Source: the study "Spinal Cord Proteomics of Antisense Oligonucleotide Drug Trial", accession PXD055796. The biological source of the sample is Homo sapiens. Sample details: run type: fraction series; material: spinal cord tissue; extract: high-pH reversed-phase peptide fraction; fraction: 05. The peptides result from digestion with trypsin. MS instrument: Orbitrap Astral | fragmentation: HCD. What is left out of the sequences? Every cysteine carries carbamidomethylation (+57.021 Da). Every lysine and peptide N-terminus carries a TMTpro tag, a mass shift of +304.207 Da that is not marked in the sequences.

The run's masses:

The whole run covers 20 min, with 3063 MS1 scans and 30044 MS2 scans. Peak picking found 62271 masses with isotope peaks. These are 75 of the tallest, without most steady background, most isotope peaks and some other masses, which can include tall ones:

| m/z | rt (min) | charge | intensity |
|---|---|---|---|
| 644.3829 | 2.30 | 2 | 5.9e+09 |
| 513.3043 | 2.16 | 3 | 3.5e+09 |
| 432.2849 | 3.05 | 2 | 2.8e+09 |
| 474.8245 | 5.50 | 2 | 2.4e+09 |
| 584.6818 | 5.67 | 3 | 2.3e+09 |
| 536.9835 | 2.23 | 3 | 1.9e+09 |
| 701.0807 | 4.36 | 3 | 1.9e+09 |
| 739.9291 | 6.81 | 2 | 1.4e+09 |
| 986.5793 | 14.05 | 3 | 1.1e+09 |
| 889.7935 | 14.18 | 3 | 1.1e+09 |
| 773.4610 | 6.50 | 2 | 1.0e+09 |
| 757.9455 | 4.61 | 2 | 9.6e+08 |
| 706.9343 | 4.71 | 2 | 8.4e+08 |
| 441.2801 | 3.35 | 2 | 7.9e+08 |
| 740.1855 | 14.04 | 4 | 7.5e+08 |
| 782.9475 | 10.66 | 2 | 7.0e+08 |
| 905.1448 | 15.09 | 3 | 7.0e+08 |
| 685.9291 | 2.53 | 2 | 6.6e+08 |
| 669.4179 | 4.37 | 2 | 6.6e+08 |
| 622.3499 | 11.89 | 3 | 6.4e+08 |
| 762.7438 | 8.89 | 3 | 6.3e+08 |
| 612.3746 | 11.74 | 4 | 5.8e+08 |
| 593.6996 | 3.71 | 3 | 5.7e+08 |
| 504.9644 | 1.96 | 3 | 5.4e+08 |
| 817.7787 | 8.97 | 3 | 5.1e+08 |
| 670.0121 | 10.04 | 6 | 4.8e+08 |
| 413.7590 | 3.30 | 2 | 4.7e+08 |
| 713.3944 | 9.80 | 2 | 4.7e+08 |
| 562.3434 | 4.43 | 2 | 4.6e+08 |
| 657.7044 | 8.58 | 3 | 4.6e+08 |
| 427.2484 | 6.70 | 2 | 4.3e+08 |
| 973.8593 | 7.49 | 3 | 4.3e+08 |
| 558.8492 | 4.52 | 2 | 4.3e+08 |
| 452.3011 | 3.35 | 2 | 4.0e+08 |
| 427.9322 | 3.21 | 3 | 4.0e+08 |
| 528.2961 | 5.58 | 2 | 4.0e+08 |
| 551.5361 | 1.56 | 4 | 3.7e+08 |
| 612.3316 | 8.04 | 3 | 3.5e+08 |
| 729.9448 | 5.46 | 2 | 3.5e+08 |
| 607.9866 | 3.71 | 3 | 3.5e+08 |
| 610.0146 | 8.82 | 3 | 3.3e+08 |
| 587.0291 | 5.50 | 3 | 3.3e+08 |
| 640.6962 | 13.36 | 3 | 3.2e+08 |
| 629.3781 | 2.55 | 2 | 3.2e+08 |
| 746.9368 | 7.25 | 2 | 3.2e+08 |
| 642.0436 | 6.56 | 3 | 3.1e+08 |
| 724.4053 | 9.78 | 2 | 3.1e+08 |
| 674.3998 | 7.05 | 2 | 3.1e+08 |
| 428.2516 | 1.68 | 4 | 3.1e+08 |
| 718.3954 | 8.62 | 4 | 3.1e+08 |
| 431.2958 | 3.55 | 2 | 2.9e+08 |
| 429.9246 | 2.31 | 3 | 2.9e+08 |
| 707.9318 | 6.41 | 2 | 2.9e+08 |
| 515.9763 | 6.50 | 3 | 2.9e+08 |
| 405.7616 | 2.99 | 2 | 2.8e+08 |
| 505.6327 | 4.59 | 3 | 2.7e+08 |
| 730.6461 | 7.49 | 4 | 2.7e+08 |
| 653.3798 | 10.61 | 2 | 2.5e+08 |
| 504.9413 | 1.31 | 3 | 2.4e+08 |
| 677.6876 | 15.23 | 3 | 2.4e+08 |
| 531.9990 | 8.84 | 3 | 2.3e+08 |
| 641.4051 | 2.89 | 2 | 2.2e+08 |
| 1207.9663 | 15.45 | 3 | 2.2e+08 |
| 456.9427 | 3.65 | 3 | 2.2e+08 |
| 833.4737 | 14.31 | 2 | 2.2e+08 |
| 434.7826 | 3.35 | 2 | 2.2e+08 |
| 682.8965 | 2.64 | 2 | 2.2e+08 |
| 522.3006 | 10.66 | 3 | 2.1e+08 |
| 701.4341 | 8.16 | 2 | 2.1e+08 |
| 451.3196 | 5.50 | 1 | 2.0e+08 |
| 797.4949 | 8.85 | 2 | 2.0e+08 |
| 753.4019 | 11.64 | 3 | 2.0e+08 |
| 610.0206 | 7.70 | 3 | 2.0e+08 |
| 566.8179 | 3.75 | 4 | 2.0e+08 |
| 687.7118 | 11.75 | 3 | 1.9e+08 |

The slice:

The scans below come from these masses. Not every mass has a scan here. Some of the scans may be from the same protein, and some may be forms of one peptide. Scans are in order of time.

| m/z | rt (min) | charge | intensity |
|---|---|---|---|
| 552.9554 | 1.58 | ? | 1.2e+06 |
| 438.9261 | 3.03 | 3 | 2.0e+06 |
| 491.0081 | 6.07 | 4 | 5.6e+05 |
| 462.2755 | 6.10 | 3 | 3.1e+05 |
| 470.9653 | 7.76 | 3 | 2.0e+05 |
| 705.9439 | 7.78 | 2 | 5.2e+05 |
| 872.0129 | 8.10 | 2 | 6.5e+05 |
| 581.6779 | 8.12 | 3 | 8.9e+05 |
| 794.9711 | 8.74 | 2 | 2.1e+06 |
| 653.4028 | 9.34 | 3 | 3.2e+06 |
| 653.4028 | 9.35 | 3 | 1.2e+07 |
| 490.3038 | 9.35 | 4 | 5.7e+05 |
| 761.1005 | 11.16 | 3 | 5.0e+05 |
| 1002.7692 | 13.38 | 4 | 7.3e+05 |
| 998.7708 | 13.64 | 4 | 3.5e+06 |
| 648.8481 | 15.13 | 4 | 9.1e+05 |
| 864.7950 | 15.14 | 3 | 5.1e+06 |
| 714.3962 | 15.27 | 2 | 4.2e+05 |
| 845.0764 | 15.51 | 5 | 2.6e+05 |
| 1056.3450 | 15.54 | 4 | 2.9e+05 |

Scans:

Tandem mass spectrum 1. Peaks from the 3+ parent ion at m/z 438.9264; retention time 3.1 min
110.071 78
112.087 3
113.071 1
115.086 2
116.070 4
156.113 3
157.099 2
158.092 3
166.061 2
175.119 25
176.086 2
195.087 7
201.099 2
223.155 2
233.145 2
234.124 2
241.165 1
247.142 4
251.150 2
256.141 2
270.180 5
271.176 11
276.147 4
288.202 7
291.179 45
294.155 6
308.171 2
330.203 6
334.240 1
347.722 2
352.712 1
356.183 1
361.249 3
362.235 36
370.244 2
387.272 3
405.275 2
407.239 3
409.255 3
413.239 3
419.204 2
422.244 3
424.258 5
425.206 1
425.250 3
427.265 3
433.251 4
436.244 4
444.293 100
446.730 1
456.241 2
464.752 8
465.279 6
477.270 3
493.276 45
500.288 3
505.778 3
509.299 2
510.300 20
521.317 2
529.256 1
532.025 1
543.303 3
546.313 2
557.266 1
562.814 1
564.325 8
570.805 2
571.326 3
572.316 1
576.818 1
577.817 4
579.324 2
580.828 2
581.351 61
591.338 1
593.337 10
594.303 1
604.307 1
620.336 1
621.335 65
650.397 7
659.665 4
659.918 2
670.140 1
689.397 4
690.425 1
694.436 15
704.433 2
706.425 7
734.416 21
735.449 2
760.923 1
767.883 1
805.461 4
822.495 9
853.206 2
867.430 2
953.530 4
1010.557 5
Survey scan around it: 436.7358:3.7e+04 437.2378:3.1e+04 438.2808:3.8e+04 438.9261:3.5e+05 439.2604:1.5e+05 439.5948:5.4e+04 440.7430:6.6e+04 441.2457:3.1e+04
Proposed sequence: GMQLHGVLR
Estimated probability: 99%
Source protein: Extended synaptotagmin-1 (ESYT1, Q9BSJ8)
Ions assigned:
- y4+, 444.293
- H immonium, 110.071
- b3+, 621.335
- y5+, 581.351
- b2+, 493.276
- y5++, 291.179
- b1+, 362.235
- y1+, 175.119
- b4+, 734.416
- y6+, 694.436
- y2-NH3+, 271.176
- a3+, 593.337
- y7+, 822.495
- y5-NH3+, 564.325
- b6++, 464.752
- a4+, 706.425
- internal HG, 195.087
- y2+, 288.202
- a2+, 465.279
- internal HGV, 294.155
- internal GVL, 270.180
- b5++, 436.244
- y8+, 953.530
- precursor-NH3+++, 433.251
- y7-NH3+, 805.461
- y4-NH3+, 427.265
- y1-NH3+, 158.092
- y8++, 477.270
- internal LHGV, 407.239
- y3+, 387.272
- b7-NH3++, 505.778
- R-NH3 immonium, 112.087
- internal LH-CO, 223.155
- internal LHG, 308.171
- y3-NH3+, 370.244
- y6++, 347.722
- b6-NH3++, 456.241
- internal LH, 251.150
- b3-NH3+, 604.307
- a1+, 334.240

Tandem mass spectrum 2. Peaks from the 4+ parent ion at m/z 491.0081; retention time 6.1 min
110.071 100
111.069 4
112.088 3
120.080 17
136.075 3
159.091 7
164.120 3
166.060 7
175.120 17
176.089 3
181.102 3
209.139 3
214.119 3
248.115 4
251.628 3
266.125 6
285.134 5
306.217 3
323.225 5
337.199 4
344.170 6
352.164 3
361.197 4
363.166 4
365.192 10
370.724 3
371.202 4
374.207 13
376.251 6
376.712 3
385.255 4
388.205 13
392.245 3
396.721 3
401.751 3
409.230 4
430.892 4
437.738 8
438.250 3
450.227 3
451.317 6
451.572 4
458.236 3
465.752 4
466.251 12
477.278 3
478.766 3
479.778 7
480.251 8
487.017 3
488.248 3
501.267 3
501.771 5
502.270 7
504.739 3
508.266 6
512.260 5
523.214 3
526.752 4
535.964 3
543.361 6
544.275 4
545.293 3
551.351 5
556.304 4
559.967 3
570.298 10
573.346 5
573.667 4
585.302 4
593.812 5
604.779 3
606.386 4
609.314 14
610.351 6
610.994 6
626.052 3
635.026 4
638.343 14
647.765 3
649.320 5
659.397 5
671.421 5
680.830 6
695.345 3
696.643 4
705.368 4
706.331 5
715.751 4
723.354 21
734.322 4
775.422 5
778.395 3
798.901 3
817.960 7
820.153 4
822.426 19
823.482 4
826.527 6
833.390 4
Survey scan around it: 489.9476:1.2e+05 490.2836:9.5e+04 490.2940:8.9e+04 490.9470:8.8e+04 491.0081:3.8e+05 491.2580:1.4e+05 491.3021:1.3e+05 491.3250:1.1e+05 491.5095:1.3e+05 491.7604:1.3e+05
Proposed sequence: ADFHVGAHVNTFWR
Estimated probability: 99%
Source protein: Cleavage and polyadenylation specificity factor subunit 1 (CPSF1, Q10570)
Ions assigned:
- H immonium, 110.071
- y5+, 723.354
- y6+, 822.426
- F immonium, 120.080
- y1+, 175.120
- y4+, 609.314
- b3+, 638.343
- b4++, 388.205
- b6++, 466.251
- internal HVGA, 365.192
- b8++, 570.298
- b5++, 437.738
- y7++, 480.251
- W immonium, 159.091
- y3+, 508.266
- a3+, 610.351
- b1+, 376.251
- internal GAH, 266.125
- y2-NH3+, 344.170
- y5-NH3+, 706.331
- internal FH, 285.134
- y10++, 593.812
- b7++, 501.771
- b10+++, 451.572
- y9++, 544.275
- y2+, 361.197
- internal NTF, 363.166
- y10-NH3++, 585.302
- y2++, 181.102
- R-NH3 immonium, 112.088
- internal VN, 214.119

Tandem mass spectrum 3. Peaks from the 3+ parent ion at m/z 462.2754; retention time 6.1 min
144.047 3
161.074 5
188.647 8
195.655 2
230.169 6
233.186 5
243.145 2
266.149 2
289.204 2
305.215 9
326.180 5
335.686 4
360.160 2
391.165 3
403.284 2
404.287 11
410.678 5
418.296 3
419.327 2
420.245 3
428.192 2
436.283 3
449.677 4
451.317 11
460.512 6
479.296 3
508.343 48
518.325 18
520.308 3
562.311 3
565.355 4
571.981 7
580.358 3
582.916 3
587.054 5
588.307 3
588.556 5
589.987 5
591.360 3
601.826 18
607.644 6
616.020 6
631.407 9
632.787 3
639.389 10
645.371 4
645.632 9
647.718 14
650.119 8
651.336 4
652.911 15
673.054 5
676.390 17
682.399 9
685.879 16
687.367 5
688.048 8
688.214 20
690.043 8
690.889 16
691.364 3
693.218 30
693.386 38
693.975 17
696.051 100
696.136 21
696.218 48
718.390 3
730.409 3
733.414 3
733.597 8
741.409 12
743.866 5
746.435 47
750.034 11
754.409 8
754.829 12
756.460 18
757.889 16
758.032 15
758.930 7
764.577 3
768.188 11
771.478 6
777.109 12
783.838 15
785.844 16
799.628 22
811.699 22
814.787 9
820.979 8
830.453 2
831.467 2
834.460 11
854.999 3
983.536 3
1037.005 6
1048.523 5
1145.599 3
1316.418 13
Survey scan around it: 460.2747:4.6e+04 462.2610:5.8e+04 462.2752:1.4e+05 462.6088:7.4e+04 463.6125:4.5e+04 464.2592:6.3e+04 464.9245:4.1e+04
Proposed sequence: VNLDMGK
Estimated probability: 98%
Source protein: Probable phospholipid-transporting ATPase IIA (ATP9A, O75110) (or a close relative)
Ions assigned:
- y2+, 508.343
- b4+, 746.435
- b2+, 518.325
- y1+, 451.317
- b1+, 404.287
- y3+, 639.389
- b3+, 631.407
- whole tag, 305.215
- y4+, 754.409

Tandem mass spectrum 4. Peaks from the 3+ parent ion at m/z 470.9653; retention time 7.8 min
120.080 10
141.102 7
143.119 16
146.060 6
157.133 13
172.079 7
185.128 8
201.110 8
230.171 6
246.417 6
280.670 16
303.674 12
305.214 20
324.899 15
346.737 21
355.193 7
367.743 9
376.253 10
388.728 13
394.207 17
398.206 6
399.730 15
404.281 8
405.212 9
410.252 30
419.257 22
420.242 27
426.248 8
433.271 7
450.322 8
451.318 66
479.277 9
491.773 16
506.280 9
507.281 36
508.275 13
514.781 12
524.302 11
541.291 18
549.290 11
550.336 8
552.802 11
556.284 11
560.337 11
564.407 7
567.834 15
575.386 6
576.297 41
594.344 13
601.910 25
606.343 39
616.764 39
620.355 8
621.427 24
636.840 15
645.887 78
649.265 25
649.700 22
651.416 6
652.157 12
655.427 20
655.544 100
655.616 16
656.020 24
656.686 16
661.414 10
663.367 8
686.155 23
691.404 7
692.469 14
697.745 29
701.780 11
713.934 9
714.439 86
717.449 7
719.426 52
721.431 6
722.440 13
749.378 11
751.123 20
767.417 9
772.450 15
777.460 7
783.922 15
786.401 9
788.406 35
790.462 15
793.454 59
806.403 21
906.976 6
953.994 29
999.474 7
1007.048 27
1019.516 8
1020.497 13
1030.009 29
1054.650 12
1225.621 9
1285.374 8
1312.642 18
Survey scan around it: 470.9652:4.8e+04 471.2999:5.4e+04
Proposed sequence: DSVLAGLK
Estimated probability: 99%
Source protein: eEF1A lysine and N-terminal methyltransferase (METTL13, Q8N6R0)
Ions assigned:
- y1+, 451.318
- b4+, 719.426
- b3+, 606.343
- b2+, 507.281
- b1+, 420.242
- y3+, 621.427
- y4++, 346.737
- whole tag, 305.214
- b5+, 790.462
- b5-H2O+, 772.450
- y4+, 692.469
- a2+, 479.277
- y2+, 564.407

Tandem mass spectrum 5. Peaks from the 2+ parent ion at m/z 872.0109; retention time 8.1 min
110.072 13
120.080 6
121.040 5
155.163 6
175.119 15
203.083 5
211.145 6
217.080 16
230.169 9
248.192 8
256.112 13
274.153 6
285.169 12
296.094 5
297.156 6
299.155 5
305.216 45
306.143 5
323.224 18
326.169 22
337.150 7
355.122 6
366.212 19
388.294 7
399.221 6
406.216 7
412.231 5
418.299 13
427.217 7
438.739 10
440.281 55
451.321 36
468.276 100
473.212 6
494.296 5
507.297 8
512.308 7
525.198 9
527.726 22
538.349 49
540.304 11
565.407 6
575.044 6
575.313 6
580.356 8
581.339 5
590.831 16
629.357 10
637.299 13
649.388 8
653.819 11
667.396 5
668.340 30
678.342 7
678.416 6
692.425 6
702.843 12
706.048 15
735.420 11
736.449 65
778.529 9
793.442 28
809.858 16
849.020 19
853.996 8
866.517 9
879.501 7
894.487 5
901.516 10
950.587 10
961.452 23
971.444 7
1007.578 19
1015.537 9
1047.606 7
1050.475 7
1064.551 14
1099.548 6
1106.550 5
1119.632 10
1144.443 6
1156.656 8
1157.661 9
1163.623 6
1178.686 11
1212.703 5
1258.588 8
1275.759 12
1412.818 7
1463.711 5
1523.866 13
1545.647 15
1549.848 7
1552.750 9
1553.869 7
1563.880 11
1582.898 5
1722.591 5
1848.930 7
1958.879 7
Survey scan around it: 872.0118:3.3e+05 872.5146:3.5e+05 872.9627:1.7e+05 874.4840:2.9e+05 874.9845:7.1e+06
Proposed sequence: YPIDTLPTSK
Estimated probability: 99%
Source protein: Lysocardiolipin acyltransferase 1 (LCLAT1, Q6UWP7)
Ions assigned:
- b1+, 468.276
- y4+, 736.449
- a1+, 440.281
- y2+, 538.349
- whole tag, 305.216
- y1+, 451.321
- b4+, 793.442
- internal PID, 326.169
- b6+, 1007.578
- y9+, 1275.759
- internal PIDTL, 540.304
- y8+, 1178.686
- y6+, 950.587
- internal PIDT, 427.217
- y7-H2O+, 1047.606
- internal LPTS, 399.221
- b3+, 678.416
- y8-NH3++, 581.339
- b5+, 894.487

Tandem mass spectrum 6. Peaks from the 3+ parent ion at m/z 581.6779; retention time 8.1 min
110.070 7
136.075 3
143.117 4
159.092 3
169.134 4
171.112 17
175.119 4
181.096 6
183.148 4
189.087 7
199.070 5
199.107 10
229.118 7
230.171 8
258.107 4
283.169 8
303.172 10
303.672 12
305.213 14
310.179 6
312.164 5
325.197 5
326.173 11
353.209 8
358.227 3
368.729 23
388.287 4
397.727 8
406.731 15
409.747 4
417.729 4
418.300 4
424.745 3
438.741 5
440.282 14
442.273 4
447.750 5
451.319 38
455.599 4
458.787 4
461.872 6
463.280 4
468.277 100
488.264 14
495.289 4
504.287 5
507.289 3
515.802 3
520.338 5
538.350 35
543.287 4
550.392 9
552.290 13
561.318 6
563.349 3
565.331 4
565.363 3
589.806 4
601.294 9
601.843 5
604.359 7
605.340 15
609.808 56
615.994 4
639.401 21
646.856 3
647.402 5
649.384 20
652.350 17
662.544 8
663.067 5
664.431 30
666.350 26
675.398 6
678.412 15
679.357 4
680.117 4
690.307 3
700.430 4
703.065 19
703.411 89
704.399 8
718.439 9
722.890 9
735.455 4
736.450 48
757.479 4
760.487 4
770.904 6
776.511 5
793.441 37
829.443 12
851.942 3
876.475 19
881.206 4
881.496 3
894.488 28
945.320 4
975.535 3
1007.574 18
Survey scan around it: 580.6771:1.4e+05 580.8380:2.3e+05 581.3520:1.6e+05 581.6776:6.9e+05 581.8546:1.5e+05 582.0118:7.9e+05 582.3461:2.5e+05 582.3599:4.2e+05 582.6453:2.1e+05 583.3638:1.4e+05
Same neutral mass as scan 5, at another charge and at about the same time. Shared peaks include scan 5's b1+, b3+, b4+, b5+, b6+, y1+, y2+ and y4+.
Proposed sequence: YPIDTLPTSK
Estimated probability: 99%
Source protein: Lysocardiolipin acyltransferase 1 (LCLAT1, Q6UWP7)
Ions assigned:
- b1+, 468.277
- y4+, 736.450
- y1+, 451.319
- b4+, 793.441
- y2+, 538.350
- b5+, 894.488
- y4++, 368.729
- y3+, 639.401
- b5-H2O+, 876.475
- b6+, 1007.574
- b3+, 678.412
- a1+, 440.282
- whole tag, 305.213
- internal PID, 326.173
- y4-H2O+, 718.439
- y2-H2O+, 520.338
- b2+, 565.331
- Y immonium, 136.075

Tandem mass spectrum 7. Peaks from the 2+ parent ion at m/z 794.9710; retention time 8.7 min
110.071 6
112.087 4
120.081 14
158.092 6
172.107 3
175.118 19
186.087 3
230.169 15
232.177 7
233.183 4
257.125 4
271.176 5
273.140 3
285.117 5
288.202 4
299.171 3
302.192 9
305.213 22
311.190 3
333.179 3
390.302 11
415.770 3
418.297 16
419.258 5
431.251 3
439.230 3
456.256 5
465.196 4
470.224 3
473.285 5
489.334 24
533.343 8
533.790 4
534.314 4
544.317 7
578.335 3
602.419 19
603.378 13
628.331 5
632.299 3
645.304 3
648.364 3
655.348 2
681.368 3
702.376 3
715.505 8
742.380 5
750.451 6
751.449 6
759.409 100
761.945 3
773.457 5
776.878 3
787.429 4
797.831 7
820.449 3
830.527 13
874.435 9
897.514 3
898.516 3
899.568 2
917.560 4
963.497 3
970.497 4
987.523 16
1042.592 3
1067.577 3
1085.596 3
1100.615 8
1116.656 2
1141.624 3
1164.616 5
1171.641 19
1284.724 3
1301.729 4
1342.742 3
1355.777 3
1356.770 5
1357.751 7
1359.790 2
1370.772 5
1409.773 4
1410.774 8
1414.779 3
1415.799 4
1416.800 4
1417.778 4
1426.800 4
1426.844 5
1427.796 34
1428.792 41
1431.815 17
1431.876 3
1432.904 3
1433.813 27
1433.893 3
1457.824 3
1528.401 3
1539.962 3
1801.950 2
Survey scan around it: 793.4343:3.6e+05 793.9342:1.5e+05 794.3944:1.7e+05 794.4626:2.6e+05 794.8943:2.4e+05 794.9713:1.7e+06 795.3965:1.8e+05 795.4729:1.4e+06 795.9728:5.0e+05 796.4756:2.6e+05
Proposed sequence: LAILDSQAGQIR
Estimated probability: 99%
Source protein: Pleckstrin homology-like domain family B member 1 (PHLDB1, Q86UU1)
Ions assigned:
- y7+, 759.409
- b2+, 489.334
- whole tag, 305.213
- b3+, 602.419
- y11+, 1171.641
- y1+, 175.118
- y9+, 987.523
- b1+, 418.297
- b5+, 830.527
- a1+, 390.302
- y8+, 874.435
- b4+, 715.505
- y10+, 1100.615
- y5+, 544.317
- y1-NH3+, 158.092
- y4+, 473.285
- y2-NH3+, 271.176
- y4-NH3+, 456.256
- y7-NH3+, 742.380
- internal QAG, 257.125
- R-NH3 immonium, 112.087
- y2+, 288.202
- b10+, 1301.729
- b6+, 917.560
- y9-NH3+, 970.497
- b10-NH3+, 1284.724
- internal GQ, 186.087
- internal GQI, 299.171
- b8+, 1116.656
- y6-NH3+, 655.348

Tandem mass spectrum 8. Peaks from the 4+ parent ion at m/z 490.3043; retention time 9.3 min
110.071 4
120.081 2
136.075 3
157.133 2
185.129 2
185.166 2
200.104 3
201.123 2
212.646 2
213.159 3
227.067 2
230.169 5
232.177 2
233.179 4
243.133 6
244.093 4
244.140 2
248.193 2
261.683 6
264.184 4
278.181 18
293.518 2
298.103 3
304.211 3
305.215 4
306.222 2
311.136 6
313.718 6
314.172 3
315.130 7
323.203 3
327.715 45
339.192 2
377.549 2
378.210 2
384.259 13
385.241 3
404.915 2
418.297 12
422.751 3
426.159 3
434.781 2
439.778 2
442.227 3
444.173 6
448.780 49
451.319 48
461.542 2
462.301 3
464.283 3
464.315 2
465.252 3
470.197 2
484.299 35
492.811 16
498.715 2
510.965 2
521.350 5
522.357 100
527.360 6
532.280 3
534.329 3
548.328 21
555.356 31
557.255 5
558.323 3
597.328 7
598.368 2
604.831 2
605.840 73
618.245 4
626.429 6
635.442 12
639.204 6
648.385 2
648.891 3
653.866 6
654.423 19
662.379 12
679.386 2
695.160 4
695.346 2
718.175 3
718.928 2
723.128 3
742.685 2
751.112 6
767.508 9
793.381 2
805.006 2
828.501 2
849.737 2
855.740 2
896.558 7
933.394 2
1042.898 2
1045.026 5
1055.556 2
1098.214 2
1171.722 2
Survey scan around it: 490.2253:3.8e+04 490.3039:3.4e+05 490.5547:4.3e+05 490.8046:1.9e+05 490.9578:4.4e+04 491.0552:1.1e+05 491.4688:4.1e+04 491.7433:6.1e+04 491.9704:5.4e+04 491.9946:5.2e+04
Proposed sequence: IHVLEAQDLIAK
Estimated probability: 99%
Source protein: Extended synaptotagmin-1 (ESYT1, Q9BSJ8)
Ions assigned:
- y2+, 522.357
- b8++, 605.840
- b5++, 448.780
- y1+, 451.319
- b3++, 327.715
- b6++, 484.299
- b2+, 555.356
- b7++, 548.328
- b3+, 654.423
- b2++, 278.181
- b4++, 384.259
- b9++, 662.379
- b1+, 418.297
- y3+, 635.442
- b4+, 767.508
- b5+, 896.558
- internal AQD, 315.130
- b8-NH3++, 597.328
- y2++, 261.683
- a3+, 626.429
- internal LE, 243.133
- a2+, 527.360
- internal EAQD, 444.173
- b9-NH3++, 653.866
- H immonium, 110.071
- whole tag, 305.215
- internal QD, 244.093
- internal VL, 213.159
- internal LEAQ, 442.227
- internal LEA, 314.172
- internal AQ, 200.104
- internal IA-CO, 157.133
- b5-H2O++, 439.778
- internal VL-CO, 185.166
- b10++, 718.928
- internal IA, 185.129

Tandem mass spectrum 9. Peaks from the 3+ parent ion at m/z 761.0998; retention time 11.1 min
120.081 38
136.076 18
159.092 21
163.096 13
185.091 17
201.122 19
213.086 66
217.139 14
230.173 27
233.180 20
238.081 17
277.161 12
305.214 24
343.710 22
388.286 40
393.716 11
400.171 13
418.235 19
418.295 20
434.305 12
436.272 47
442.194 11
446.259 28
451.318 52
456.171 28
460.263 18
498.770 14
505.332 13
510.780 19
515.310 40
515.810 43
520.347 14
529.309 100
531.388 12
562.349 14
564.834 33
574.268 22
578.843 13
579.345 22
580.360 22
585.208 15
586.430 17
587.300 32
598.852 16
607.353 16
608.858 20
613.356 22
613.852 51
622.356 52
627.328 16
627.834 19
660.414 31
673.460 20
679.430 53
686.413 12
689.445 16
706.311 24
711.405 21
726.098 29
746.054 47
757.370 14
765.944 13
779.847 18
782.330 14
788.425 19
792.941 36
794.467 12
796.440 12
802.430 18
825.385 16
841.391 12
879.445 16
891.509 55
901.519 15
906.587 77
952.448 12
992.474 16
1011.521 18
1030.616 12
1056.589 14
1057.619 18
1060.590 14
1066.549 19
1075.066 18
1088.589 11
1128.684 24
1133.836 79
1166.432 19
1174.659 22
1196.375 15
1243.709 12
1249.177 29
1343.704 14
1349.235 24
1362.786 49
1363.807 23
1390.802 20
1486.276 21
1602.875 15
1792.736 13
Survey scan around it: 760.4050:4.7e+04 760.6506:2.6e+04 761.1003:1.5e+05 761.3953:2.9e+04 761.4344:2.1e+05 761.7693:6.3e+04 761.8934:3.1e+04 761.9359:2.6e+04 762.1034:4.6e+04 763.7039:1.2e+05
Proposed sequence: RELPAWVSFPDVEK
Estimated probability: 99%
Source protein: Extended synaptotagmin-1 (ESYT1, Q9BSJ8)
Ions assigned:
- b6++, 529.309
- y5+, 891.509
- y3+, 679.430
- y1+, 451.318
- b8++, 622.356
- b8-NH3++, 613.852
- a9+, 1362.786
- b5++, 436.272
- F immonium, 120.081
- b11-H2O++, 792.941
- y5++, 446.259
- whole tag, 305.214
- y2+, 580.360
- b3-NH3++, 343.710
- b8-H2O++, 613.356
- W immonium, 159.092
- b9+, 1390.802
- y6-H2O++, 510.780
- b6+, 1057.619
- b11+, 1602.875
- y2-H2O+, 562.349
- b7++, 578.843
- b3-NH3+, 686.413
- y4+, 794.467
- b8+, 1243.709

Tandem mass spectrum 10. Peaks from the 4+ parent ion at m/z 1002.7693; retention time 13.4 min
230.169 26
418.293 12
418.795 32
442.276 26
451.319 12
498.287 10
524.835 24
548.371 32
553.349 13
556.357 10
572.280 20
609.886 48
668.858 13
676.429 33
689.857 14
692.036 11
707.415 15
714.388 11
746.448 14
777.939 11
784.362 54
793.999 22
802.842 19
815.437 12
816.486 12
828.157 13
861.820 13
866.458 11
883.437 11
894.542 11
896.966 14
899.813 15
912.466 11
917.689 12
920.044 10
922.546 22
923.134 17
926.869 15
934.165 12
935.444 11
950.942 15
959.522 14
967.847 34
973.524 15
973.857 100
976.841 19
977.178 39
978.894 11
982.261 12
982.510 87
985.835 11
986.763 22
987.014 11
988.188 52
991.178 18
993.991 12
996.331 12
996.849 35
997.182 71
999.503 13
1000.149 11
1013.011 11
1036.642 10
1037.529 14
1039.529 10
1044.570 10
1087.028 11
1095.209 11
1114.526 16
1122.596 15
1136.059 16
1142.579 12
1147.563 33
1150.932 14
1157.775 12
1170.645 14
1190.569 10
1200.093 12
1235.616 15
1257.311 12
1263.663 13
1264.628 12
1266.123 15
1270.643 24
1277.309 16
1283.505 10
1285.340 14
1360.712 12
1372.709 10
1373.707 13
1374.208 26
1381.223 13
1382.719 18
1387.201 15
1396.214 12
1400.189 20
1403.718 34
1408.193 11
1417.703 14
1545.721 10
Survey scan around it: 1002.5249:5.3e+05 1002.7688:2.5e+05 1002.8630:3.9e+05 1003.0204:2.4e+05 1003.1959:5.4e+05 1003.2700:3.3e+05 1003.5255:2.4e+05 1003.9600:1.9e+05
Proposed sequence: KVPDGLPSALEQLYM(+15.99)EHNNVYTVPDSYFR via the M+1 peak
Estimated probability: 85%
Other possibilities: another sequence or form 15%
Source protein: Fibromodulin (FMOD, Q06828)
Ions assigned:
- y6+, 784.362
- b6++, 609.886
- y9+, 1147.563
- b2++, 418.795
- b4++, 524.835
- b10++, 793.999
- b12++, 922.546
- y4+, 572.280
- b19++, 1381.223
- b5++, 553.349
- y7+, 883.437
- b19-NH3++, 1372.709

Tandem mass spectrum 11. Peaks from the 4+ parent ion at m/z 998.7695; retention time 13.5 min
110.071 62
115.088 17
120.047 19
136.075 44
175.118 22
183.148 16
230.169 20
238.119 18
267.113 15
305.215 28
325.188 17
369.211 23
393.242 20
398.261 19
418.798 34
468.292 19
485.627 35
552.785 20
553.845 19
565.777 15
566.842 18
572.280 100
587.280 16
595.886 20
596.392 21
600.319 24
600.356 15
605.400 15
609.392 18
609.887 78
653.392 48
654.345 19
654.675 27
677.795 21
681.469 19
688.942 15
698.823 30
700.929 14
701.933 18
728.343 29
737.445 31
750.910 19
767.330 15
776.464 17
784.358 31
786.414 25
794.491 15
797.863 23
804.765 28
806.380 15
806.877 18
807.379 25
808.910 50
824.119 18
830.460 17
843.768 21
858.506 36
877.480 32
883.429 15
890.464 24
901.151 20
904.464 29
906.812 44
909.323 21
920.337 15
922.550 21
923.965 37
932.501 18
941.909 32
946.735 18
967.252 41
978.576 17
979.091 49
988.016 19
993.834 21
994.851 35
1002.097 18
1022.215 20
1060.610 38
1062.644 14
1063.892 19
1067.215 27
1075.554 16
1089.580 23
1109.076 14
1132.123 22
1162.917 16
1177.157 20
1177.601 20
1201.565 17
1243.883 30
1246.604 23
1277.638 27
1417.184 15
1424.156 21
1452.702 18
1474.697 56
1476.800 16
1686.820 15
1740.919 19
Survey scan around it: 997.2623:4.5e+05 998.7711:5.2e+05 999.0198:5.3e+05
Proposed sequence: KVPDGLPSALEQLYMEHNNVYTVPDSYFR via the M+1 peak
Estimated probability: 99%
Source protein: Fibromodulin (FMOD, Q06828)
Ions assigned:
- y4+, 572.280
- b6++, 609.887
- H immonium, 110.071
- y12+, 1474.697
- b13++, 979.091
- Y immonium, 136.075
- b14++, 1060.610
- b11++, 858.506
- b2++, 418.798
- y6+, 784.358
- b9++, 737.445
- whole tag, 305.215
- y13++ 2nd isotope, 807.379
- internal LPSA, 369.211
- y10+, 1246.604
- y13-NH3++, 797.863
- y1+, 175.118
- b12++, 922.550
- y13++ isotope, 806.877
- b8++, 701.933
- y13++, 806.380
- y6-NH3+, 767.330
- y7+, 883.429

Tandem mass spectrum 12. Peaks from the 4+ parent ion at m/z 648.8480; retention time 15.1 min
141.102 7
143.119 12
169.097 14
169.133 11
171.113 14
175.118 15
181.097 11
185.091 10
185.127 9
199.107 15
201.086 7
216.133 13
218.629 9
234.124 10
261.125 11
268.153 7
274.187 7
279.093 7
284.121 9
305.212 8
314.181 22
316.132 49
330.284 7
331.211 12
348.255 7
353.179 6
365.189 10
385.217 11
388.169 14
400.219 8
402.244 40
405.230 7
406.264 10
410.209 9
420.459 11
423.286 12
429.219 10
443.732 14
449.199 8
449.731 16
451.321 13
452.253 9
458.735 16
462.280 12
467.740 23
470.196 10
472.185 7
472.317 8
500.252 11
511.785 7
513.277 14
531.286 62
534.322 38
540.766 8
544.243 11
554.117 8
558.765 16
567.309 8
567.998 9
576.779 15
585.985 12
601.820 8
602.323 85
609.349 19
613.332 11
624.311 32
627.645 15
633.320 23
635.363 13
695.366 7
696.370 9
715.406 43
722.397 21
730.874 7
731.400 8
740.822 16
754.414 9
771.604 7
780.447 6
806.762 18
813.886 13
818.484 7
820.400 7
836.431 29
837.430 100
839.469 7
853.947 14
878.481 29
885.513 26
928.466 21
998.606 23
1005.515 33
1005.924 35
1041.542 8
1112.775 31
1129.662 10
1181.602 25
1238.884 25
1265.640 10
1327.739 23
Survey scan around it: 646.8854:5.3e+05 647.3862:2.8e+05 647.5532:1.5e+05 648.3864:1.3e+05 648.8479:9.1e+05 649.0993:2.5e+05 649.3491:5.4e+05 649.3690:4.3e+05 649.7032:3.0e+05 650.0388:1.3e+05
Proposed sequence: TQTSDPAM(+15.99)LPTMIGLLAEAGVR
Estimated probability: 99%
Source protein: D-3-phosphoglycerate dehydrogenase (PHGDH, O43175)
Ions assigned:
- b5+, 837.430
- y6+, 602.323
- y5+, 531.286
- internal PAM(+15.99), 316.132
- y7+, 715.406
- y4+, 402.244
- b2+, 534.322
- b7+, 1005.515
- y17++, 878.481
- y9+, 885.513
- y10+, 998.606
- y13+, 1327.739
- y3-NH3+, 314.181
- b4+, 722.397
- y1+, 175.118
- y5-H2O+, 513.277
- b3+, 635.363
- y3+, 331.211
- y4-NH3+, 385.217
- internal PTMIGL, 613.332
- internal PTMIG, 500.252
- b9+, 1265.640
- y11+, 1129.662
- internal PAM(+15.99)L, 429.219
- b1+, 406.264
- internal DPA, 284.121
- whole tag, 305.212
- y2+, 274.187
- b5-NH3+, 820.400

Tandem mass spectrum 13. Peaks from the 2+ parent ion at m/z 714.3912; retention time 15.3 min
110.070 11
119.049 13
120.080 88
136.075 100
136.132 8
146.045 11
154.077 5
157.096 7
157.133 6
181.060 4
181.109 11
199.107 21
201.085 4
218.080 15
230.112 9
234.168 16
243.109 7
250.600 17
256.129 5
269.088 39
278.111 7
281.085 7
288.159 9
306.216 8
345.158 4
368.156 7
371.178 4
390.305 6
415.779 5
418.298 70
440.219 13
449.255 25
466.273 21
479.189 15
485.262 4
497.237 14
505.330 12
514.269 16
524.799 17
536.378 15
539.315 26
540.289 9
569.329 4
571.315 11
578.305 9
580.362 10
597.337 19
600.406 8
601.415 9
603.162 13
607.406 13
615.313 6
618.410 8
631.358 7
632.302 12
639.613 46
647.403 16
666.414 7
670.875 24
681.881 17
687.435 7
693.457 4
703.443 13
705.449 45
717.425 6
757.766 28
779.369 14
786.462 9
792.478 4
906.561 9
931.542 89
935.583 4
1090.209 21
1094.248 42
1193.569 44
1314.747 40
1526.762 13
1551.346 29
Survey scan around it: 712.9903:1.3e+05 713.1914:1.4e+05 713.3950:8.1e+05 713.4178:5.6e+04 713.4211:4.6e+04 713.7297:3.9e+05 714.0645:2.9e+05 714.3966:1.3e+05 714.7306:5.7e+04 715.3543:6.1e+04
Proposed sequence: unknown

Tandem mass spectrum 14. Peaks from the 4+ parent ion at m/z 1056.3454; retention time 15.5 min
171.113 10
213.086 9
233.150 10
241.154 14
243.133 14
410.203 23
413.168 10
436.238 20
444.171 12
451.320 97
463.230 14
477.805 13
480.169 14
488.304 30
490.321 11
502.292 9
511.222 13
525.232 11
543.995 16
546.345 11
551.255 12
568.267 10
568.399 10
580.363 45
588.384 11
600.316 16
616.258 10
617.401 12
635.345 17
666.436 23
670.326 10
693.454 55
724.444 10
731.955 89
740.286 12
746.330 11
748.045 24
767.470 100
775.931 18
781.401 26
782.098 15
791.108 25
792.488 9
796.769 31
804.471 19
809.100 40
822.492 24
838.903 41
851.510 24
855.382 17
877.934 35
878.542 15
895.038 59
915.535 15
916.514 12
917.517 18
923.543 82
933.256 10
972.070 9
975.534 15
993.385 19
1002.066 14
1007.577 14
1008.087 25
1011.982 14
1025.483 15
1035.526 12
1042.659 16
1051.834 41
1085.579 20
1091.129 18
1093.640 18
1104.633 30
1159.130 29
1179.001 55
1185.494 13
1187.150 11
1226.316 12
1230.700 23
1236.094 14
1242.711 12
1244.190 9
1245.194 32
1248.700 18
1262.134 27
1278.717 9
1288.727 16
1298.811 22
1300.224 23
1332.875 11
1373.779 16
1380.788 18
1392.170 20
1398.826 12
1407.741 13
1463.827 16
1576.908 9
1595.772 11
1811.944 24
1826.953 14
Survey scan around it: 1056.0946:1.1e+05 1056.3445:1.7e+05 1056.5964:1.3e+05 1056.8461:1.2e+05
Proposed sequence: ELKPVGVMAPASGPASTDAVSALLEQTAVELEK via the M+1 peak
Estimated probability: 99%
Source protein: Protein KIBRA (WWC1, Q8IX03)
Ions assigned:
- b9++, 767.470
- y1+, 451.320
- b8++, 731.955
- b13++, 923.543
- b12++, 895.038
- y3+, 693.454
- y2+, 580.363
- precursor-NH3++++, 1051.834
- b18++, 1159.130
- b15++ isotope, 1008.087
- b11++, 851.510
- y4+, 822.492
- internal PASGP, 410.203
- b7++, 666.436
- y4-H2O+, 804.471
- y7+, 1093.640
- y14++, 917.517
- y10+, 1463.827
- y16-NH3++, 1002.066
- b15++, 1007.577
- b5++, 588.384
- b3++, 490.321
- b21-H2O++, 1278.717
- b20++, 1244.190
- b14++, 972.070
- y11+, 1576.908

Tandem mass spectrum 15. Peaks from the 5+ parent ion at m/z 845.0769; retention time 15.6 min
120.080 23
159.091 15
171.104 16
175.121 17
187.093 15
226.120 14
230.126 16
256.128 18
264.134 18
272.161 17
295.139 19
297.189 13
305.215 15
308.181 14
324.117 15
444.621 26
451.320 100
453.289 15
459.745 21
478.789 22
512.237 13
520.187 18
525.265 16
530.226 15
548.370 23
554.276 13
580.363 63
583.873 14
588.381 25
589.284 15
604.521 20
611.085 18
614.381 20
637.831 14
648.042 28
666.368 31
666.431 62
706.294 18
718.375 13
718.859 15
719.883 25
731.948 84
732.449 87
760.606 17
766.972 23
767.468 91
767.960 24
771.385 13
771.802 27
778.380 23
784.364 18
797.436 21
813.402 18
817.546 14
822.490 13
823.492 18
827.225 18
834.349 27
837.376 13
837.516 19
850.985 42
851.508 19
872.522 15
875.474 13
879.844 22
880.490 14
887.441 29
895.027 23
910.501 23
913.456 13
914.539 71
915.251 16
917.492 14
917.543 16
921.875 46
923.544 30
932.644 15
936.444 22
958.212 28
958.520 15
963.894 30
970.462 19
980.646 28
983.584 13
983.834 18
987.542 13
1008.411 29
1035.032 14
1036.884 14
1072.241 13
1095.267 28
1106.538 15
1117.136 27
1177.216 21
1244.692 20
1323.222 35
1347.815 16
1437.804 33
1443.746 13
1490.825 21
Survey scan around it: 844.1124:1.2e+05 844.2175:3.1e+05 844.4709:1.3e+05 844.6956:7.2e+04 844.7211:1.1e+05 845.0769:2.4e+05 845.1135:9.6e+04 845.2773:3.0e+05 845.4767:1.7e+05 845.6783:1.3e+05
Proposed sequence: ELKPVGVMAPASGPASTDAVSALLEQTAVELEK
Estimated probability: 90%
Source protein: Protein KIBRA (WWC1, Q8IX03)
Ions assigned:
- y1+, 451.320
- b9++, 767.468
- b8++ isotope, 732.449
- b8++, 731.948
- b13-H2O++, 914.539
- y2+, 580.363
- b7++, 666.431
- b22++, 1323.222
- b13++, 923.544
- b5++, 588.381
- b12++, 895.027
- b11++, 851.508
- internal PAS, 256.128
- internal SAL, 272.161
- y14++, 917.543
- whole tag, 305.215
- internal GPA, 226.120
- y4+, 822.490

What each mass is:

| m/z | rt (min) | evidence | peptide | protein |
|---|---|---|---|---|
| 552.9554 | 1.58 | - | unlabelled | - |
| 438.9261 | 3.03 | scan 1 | GMQLHGVLR | ESYT1 |
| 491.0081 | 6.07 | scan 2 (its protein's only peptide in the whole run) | ADFHVGAHVNTFWR | CPSF1 (rests on one peptide) |
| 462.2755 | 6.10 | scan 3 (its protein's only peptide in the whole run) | VNLDMGK | ATP9A (or a close relative) (rests on one peptide) |
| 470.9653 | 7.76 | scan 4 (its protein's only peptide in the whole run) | DSVLAGLK | METTL13 (rests on one peptide) |
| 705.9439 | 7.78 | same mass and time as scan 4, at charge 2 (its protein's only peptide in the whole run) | DSVLAGLK | METTL13 (rests on one peptide) |
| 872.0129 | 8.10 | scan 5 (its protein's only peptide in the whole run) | YPIDTLPTSK | LCLAT1 (rests on one peptide) |
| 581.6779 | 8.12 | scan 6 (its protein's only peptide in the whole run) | YPIDTLPTSK | LCLAT1 (rests on one peptide) |
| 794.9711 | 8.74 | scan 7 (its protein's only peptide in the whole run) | LAILDSQAGQIR | PHLDB1 (rests on one peptide) |
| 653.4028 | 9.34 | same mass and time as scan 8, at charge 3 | IHVLEAQDLIAK | ESYT1 |
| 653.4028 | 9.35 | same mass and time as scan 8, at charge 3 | IHVLEAQDLIAK | ESYT1 |
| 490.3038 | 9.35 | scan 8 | IHVLEAQDLIAK | ESYT1 |
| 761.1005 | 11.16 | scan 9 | RELPAWVSFPDVEK | ESYT1 |
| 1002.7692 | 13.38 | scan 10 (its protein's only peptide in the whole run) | KVPDGLPSALEQLYM(+15.99)EHNNVYTVPDSYFR via the M+1 peak | FMOD (rests on one peptide) |
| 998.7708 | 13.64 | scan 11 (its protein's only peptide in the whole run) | KVPDGLPSALEQLYMEHNNVYTVPDSYFR via the M+1 peak | FMOD (rests on one peptide) |
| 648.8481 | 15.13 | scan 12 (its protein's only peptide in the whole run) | TQTSDPAM(+15.99)LPTMIGLLAEAGVR | PHGDH (rests on one peptide) |
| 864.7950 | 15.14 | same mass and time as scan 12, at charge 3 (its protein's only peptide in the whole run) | TQTSDPAM(+15.99)LPTMIGLLAEAGVR | PHGDH (rests on one peptide) |
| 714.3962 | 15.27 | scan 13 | unlabelled | - |
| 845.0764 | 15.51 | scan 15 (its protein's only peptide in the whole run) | ELKPVGVMAPASGPASTDAVSALLEQTAVELEK | WWC1 (rests on one peptide) |
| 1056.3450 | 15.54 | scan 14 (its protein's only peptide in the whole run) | ELKPVGVMAPASGPASTDAVSALLEQTAVELEK via the M+1 peak | WWC1 (rests on one peptide) |

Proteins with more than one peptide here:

- Scans 1, 8 and 9: 3 peptides of Extended synaptotagmin-1 (ESYT1, Q9BSJ8). These scans cover residues 125-138, 236-244 and 651-662 of its 1104 residues.